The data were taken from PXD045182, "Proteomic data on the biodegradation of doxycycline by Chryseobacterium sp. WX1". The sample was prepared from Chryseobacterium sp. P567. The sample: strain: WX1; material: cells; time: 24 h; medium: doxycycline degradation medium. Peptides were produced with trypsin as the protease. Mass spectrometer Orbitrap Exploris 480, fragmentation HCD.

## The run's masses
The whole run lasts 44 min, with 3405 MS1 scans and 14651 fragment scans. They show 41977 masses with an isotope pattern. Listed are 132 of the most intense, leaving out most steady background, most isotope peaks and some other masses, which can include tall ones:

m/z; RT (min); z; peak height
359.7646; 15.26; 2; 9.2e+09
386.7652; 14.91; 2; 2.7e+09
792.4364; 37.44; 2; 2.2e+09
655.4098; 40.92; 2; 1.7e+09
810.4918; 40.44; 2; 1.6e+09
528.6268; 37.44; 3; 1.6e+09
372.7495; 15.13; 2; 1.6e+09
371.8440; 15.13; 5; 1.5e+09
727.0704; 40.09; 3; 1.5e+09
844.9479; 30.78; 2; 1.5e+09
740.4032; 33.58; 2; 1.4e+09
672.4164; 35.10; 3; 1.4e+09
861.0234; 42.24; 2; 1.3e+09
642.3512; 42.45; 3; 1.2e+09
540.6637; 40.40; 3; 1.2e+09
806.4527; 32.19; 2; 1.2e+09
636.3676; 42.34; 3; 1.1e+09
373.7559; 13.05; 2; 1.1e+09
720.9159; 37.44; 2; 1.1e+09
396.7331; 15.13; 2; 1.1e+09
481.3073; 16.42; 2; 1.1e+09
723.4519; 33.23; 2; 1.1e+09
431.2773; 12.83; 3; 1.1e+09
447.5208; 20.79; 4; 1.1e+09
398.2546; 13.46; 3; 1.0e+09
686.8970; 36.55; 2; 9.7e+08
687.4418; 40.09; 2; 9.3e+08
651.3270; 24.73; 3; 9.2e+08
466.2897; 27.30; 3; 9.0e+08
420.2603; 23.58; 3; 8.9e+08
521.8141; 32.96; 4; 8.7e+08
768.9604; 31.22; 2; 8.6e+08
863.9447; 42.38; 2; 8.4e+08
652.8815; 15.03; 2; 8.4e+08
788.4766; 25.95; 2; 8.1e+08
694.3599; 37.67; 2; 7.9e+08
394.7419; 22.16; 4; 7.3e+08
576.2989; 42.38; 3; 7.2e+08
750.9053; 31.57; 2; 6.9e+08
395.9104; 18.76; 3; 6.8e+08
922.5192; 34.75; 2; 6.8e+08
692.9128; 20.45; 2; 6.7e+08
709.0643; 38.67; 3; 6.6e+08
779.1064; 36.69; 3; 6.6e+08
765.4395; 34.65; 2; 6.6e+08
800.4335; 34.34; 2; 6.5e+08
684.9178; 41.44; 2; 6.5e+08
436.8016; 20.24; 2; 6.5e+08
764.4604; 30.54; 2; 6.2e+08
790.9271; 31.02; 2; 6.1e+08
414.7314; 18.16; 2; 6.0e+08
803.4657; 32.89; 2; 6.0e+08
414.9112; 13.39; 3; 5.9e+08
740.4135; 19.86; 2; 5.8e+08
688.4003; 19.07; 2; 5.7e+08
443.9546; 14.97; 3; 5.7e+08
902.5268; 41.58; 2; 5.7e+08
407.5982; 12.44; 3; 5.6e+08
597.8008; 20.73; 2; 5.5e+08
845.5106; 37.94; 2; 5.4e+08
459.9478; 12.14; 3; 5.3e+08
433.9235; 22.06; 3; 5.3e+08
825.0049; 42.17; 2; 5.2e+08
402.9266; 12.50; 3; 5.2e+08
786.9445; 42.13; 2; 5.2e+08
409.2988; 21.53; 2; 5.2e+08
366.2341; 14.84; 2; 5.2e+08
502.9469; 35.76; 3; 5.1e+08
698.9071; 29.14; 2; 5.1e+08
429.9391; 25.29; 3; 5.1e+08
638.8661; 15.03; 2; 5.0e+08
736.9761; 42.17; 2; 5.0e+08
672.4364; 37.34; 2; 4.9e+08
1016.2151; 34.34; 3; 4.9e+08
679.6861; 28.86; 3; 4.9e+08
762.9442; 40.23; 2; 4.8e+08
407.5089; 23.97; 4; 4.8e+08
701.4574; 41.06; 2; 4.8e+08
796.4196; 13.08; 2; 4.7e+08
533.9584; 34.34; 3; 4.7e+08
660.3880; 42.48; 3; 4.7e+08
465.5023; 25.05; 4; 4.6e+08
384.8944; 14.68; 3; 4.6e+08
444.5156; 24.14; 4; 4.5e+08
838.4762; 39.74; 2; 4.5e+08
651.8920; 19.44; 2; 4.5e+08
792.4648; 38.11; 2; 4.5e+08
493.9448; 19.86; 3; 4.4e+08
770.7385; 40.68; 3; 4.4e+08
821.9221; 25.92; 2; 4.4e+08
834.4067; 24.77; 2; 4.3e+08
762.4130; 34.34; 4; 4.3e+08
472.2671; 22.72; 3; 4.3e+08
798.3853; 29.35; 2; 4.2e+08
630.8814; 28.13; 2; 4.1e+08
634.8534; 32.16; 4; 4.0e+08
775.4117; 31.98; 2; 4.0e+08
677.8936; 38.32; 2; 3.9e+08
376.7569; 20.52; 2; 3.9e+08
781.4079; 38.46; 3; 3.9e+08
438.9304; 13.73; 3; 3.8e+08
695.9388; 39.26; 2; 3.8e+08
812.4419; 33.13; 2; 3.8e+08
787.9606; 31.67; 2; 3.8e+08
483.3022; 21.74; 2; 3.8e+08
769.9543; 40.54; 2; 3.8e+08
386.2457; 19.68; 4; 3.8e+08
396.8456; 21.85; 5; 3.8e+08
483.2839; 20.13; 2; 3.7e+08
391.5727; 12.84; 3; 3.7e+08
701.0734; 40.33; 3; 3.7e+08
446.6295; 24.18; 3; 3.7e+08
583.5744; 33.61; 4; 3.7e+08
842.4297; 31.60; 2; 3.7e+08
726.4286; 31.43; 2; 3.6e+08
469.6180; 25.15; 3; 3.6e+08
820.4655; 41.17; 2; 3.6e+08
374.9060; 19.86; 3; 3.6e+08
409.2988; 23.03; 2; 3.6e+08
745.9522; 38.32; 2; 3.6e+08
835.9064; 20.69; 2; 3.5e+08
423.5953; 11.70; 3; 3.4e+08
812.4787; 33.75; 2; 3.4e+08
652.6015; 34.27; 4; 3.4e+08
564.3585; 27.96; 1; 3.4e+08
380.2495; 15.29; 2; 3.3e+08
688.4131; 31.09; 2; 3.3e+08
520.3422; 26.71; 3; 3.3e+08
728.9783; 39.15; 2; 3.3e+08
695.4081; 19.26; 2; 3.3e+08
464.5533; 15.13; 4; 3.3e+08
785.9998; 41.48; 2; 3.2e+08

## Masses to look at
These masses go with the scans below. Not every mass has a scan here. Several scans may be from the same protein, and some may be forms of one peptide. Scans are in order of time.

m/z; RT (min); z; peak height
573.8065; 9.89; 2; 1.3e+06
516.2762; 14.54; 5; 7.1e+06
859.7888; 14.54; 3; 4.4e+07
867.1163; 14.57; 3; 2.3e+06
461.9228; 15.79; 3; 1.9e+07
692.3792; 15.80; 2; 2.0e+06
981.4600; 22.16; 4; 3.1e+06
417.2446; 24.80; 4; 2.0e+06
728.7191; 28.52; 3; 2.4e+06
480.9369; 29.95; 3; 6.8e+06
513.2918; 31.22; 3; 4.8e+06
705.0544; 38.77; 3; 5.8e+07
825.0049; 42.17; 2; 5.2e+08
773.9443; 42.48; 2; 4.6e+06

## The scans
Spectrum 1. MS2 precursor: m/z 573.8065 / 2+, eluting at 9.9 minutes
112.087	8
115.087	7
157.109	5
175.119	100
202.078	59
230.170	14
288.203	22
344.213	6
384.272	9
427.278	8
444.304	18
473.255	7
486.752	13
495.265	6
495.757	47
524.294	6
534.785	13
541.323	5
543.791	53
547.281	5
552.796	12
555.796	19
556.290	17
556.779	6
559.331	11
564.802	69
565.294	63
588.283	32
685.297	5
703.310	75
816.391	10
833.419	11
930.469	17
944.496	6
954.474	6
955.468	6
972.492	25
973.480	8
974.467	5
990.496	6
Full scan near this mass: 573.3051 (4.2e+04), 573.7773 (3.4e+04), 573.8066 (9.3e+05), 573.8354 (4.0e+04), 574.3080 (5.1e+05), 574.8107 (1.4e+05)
Shortlist: {"(+229.16)-NEDDLRR": "99%"}
Fragment annotation: 175.12 = y1 | 444.30 = y3 | 559.33 = y4 | 344.21 = b1 | 473.26 = b2 | 588.28 = b3 | 703.31 = b4 | 816.39 = b5 | 972.49 = b6 | 486.75 = b6(2+) | 157.11 = y1-H2O | 427.28 = y3-NH3 | 541.32 = y4-H2O | 685.30 = b4-H2O | 955.47 = b6-NH3 | 944.50 = a6 | 564.80 = p-H2O(2+) | 565.29 = p-NH3(2+) | 112.09 = imm. R-NH3 | 230.17 = cleaved tag

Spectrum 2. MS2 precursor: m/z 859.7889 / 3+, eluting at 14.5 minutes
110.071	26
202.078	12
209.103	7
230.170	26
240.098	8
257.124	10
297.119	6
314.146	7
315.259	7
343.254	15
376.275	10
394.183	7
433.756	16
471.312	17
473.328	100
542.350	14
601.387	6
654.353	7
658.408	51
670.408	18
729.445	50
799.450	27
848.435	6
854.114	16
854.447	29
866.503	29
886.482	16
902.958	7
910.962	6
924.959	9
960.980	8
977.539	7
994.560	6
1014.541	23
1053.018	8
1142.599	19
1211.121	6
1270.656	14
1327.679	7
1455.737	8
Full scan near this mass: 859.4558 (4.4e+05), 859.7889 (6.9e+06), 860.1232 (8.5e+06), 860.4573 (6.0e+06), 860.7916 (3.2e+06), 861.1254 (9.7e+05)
Shortlist: {"(+229.16)-LQAQESQQQGQQQHAGQPK(+229.16)": "99%"}
Fragment annotation: 376.28 = y1 | 473.33 = y2 | 601.39 = y3 | 658.41 = y4 | 729.45 = y5 | 866.50 = y6 | 433.76 = y6(2+) | 994.56 = y7 | 654.35 = y10(2+) | 343.25 = b1 | 471.31 = b2 | 542.35 = b3 | 670.41 = b4 | 799.45 = b5 | 886.48 = b6 | 1014.54 = b7 | 1142.60 = b8 | 1270.66 = b9 | 1327.68 = b10 | 1455.74 = b11 | 924.96 = b14(2+) | 1053.02 = b17(2+) | 977.54 = y7-NH3 | 315.26 = a1 | 854.11 = p-NH3(3+) | 209.10 = int. HA | 257.12 = int. QQ | 314.15 = int. QQG | 394.18 = int. QQH | 110.07 = imm. H | 230.17 = cleaved tag | 854.45 = p-NH3(3+) isotope

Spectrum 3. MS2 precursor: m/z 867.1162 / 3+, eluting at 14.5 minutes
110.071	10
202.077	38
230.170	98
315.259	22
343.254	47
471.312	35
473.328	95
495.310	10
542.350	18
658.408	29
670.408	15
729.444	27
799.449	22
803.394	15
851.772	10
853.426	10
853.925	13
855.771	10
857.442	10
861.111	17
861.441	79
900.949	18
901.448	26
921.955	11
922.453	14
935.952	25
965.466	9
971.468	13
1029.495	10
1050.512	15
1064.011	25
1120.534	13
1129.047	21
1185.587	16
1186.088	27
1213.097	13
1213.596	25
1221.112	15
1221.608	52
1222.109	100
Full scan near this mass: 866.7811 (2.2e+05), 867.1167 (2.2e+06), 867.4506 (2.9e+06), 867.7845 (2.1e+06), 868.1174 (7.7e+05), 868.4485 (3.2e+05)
Shortlist: no confident match

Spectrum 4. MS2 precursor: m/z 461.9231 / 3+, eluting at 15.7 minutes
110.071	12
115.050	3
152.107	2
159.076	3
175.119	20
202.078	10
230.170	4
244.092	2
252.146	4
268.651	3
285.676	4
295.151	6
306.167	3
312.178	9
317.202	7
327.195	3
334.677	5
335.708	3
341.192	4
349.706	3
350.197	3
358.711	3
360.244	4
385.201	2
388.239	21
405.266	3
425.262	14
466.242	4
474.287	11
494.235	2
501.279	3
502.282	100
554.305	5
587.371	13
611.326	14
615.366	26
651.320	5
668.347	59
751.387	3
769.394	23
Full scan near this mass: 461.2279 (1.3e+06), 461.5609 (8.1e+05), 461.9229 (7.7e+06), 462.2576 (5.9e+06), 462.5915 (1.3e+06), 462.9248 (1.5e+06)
Shortlist: {"(+229.16)-SANLTGGELHR": "99%"}
Fragment annotation: 175.12 = y1 | 312.18 = y2 | 425.26 = y3 | 554.31 = y4 | 611.33 = y5 | 306.17 = y5(2+) | 668.35 = y6 | 334.68 = y6(2+) | 769.39 = y7 | 385.20 = y7(2+) | 317.20 = b1 | 388.24 = b2 | 502.28 = b3 | 615.37 = b4 | 295.15 = y2-NH3 | 268.65 = y4-H2O(2+) | 651.32 = y6-NH3 | 751.39 = y7-H2O | 360.24 = a2 | 474.29 = a3 | 587.37 = a4 | 115.05 = int. GG | 159.08 = int. TG | 244.09 = int. GGE | 110.07 = imm. H | 230.17 = cleaved tag

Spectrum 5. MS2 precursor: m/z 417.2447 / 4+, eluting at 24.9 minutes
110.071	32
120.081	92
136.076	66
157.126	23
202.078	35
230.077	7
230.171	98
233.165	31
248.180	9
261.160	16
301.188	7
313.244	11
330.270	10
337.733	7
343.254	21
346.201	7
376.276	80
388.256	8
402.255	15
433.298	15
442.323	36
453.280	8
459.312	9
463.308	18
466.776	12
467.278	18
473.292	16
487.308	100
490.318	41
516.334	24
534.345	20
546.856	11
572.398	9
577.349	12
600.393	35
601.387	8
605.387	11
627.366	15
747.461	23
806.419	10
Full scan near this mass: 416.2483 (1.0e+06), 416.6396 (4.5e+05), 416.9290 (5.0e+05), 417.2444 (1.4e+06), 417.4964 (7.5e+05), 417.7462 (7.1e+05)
Shortlist: {"K(+229.16)EIFLNDSNK(+229.16)": "70%", "(+229.16)-KEIFLNDSNK(+229.16)": "25%"}
Fragment annotation for the leading candidate: 376.28 = y1 | 490.32 = y2 | 577.35 = y3 | 806.42 = y5 | 487.31 = b2 | 600.39 = b3 | 747.46 = b4 | 473.29 = y2-NH3 | 330.27 = a1 | 459.31 = a2 | 572.40 = a3 | 230.08 = int. ND | 233.17 = int. IF-CO | 261.16 = int. IF | 120.08 = imm. F | 230.17 = cleaved tag

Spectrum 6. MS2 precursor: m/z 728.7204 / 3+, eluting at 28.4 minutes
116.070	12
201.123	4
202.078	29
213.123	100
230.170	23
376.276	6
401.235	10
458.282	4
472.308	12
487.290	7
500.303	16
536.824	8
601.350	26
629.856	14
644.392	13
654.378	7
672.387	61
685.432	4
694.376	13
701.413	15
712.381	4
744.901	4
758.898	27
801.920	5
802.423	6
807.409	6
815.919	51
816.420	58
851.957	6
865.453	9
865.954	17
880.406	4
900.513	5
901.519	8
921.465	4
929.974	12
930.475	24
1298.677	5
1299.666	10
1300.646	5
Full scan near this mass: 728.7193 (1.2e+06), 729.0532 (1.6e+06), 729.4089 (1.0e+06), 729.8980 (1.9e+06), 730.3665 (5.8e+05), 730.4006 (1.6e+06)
Shortlist: {"(+229.16)-GK(+229.16)AEEVGEEENVELPP": "99%"}
Fragment annotation: 116.07 = y1 | 213.12 = y2 | 487.29 = b5(2+) | 536.82 = b6(2+) | 629.86 = b8(2+) | 694.38 = b9(2+) | 758.90 = b10(2+) | 815.92 = b11(2+) | 865.45 = b12(2+) | 929.97 = b13(2+) | 807.41 = b11-NH3(2+) | 921.47 = b13-NH3(2+) | 230.17 = cleaved tag | 816.42 = b11(2+) isotope | 865.95 = b12(2+) isotope | 930.48 = b13(2+) isotope

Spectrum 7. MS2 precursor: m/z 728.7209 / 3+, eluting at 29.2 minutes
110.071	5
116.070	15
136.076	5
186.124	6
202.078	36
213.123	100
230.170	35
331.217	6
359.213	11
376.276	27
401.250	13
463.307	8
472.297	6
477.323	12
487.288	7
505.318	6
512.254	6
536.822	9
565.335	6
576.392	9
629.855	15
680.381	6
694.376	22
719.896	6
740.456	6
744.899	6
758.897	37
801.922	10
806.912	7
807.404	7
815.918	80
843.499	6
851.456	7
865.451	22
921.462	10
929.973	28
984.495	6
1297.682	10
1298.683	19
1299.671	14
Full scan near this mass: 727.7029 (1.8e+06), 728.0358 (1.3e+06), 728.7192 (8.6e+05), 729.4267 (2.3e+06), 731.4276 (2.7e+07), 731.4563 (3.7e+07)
Same precursor as scan 6. Recurring here: that scan's b8(2+), b9(2+), b10(2+), b11(2+), b12(2+), b13(2+), y1 and y2.
Shortlist: {"(+229.16)-GK(+229.16)AEEVGEEENVELPP": "99%"}
Fragment annotation: 116.07 = y1 | 213.12 = y2 | 487.29 = b5(2+) | 536.82 = b6(2+) | 565.34 = b7(2+) | 629.86 = b8(2+) | 694.38 = b9(2+) | 758.90 = b10(2+) | 815.92 = b11(2+) | 865.45 = b12(2+) | 929.97 = b13(2+) | 806.91 = b11-H2O(2+) | 807.40 = b11-NH3(2+) | 921.46 = b13-NH3(2+) | 230.17 = cleaved tag

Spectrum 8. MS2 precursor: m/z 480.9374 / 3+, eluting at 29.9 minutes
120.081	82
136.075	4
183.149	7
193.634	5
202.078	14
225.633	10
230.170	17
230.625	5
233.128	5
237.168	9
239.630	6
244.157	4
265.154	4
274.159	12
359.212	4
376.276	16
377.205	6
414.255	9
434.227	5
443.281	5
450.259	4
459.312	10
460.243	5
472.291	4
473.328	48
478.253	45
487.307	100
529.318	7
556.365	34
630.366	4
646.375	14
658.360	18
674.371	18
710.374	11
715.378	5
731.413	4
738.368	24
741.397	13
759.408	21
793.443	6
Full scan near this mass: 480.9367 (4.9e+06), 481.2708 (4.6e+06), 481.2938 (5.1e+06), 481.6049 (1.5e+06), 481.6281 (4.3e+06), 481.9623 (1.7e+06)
Shortlist: {"(+229.16)-M(+15.99)TPYFPT(-18.01)K(+229.16)": "90%"}
Fragment annotation: 376.28 = y1 | 459.31 = y2 | 556.37 = y3 | 377.21 = b1 | 478.25 = b2 | 738.37 = b4 | 414.26 = b2-CH4SO | 460.24 = b2-H2O | 674.37 = b4-CH4SO | 450.26 = a2 | 710.37 = a4 | 120.08 = imm. F | 136.08 = imm. Y | 230.17 = cleaved tag

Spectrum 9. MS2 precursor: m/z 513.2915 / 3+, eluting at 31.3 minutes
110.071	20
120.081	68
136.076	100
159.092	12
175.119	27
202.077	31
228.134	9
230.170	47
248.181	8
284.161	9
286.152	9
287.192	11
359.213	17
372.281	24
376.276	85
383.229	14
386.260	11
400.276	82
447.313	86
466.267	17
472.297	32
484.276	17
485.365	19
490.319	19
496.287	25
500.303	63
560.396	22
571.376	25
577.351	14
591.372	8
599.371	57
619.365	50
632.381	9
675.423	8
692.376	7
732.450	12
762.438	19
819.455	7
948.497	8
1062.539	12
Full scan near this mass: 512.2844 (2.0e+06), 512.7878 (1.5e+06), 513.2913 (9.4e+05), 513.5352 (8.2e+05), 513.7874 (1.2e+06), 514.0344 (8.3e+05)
Shortlist: {"(+229.16)-EIFLNDSNK(+229.16)": "99%"}
Fragment annotation: 376.28 = y1 | 490.32 = y2 | 577.35 = y3 | 692.38 = y4 | 359.21 = b1 | 472.30 = b2 | 619.37 = b3 | 732.45 = b4 | 591.37 = a3 | 120.08 = imm. F | 230.17 = cleaved tag

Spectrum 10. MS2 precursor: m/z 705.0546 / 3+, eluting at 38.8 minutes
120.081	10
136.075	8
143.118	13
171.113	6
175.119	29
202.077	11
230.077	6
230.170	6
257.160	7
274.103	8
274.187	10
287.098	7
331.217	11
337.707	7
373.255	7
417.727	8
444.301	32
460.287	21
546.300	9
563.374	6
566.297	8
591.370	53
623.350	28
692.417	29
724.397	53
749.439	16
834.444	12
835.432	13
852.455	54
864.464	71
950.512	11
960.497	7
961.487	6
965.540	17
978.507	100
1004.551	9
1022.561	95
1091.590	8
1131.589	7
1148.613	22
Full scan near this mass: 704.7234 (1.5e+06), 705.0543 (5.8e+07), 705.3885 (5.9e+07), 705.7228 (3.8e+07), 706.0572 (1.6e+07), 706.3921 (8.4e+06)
Shortlist: {"(+229.16)-TLFTGDNIGLQTYSVVR": "99%"}
Fragment annotation: 175.12 = y1 | 274.19 = y2 | 373.26 = y3 | 460.29 = y4 | 623.35 = y5 | 724.40 = y6 | 852.46 = y7 | 965.54 = y8 | 1022.56 = y9 | 835.43 = y15(2+) | 331.22 = b1 | 444.30 = b2 | 591.37 = b3 | 692.42 = b4 | 749.44 = b5 | 864.46 = b6 | 978.51 = b7 | 1091.59 = b8 | 1148.61 = b9 | 257.16 = y2-NH3 | 834.44 = y7-H2O | 417.73 = y7-H2O(2+) | 1004.55 = y9-H2O | 960.50 = b7-H2O | 961.49 = b7-NH3 | 1131.59 = b9-NH3 | 563.37 = a3 | 950.51 = a7 | 143.12 = int. IG-CO | 171.11 = int. IG | 230.08 = int. DN | 274.10 = int. TGD | 287.10 = int. GDN | 120.08 = imm. F | 136.08 = imm. Y | 230.17 = cleaved tag

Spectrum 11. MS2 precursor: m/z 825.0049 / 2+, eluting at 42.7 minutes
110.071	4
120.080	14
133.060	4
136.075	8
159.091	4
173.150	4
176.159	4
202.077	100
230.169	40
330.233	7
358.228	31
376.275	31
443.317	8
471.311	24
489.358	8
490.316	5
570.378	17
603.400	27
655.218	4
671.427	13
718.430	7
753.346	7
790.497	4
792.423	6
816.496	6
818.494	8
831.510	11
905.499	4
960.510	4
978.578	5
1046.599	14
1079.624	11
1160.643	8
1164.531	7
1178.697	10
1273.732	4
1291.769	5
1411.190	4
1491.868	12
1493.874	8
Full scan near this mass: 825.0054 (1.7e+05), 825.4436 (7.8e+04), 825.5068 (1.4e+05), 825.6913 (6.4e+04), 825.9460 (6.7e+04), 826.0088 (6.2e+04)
Shortlist: {"(+229.16)-QIVTFLDNIK(+229.16)": "99%"}
Fragment annotation: 376.28 = y1 | 489.36 = y2 | 603.40 = y3 | 718.43 = y4 | 831.51 = y5 | 978.58 = y6 | 1079.62 = y7 | 1178.70 = y8 | 1291.77 = y9 | 358.23 = b1 | 471.31 = b2 | 570.38 = b3 | 671.43 = b4 | 818.49 = b5 | 1046.60 = b7 | 1160.64 = b8 | 1273.73 = b9 | 330.23 = a1 | 443.32 = a2 | 790.50 = a5 | 816.50 = p-NH3(2+) | 120.08 = imm. F | 230.17 = cleaved tag

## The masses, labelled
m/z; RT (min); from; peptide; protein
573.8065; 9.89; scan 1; (+229.16)-NEDDLRR; Type VI secretion system contractile sheath protein TssC (A0A411DQQ7)
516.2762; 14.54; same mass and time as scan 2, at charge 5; (+229.16)-LQAQESQQQGQQQHAGQPK(+229.16); Type VI secretion system contractile sheath protein TssC (A0A411DQQ7)
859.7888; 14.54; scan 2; (+229.16)-LQAQESQQQGQQQHAGQPK(+229.16); Type VI secretion system contractile sheath protein TssC (A0A411DQQ7)
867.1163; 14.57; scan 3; not assigned; -
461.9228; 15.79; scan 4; (+229.16)-SANLTGGELHR; Type VI secretion system contractile sheath protein TssC (A0A411DQQ7)
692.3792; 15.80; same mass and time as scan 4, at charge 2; (+229.16)-SANLTGGELHR; Type VI secretion system contractile sheath protein TssC (A0A411DQQ7)
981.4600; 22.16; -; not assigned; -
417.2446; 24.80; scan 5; K(+229.16)EIFLNDSNK(+229.16) (site uncertain); Type VI secretion system contractile sheath protein TssC (A0A411DQQ7)
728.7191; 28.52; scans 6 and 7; (+229.16)-GK(+229.16)AEEVGEEENVELPP; Type VI secretion system contractile sheath protein TssC (A0A411DQQ7)
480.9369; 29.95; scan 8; (+229.16)-M(+15.99)TPYFPT(-18.01)K(+229.16); Type VI secretion system contractile sheath protein TssC (A0A411DQQ7)
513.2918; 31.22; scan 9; (+229.16)-EIFLNDSNK(+229.16); Type VI secretion system contractile sheath protein TssC (A0A411DQQ7)
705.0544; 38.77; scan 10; (+229.16)-TLFTGDNIGLQTYSVVR; Type VI secretion system contractile sheath protein TssC (A0A411DQQ7)
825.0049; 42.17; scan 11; (+229.16)-QIVTFLDNIK(+229.16); Type VI secretion system contractile sheath protein TssC (A0A411DQQ7)
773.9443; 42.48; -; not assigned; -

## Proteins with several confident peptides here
- Scans 1, 2, 4, 5, 6, 7, 8, 9, 10 and 11: 9 peptides of Type VI secretion system contractile sheath protein TssC (EU348_16560, A0A411DQQ7, Chryseobacterium indologenes). These scans cover residues 5-23, 57-66, 231-241, 255-270, 335-351, 376-392 and 422-429 of its 453 residues.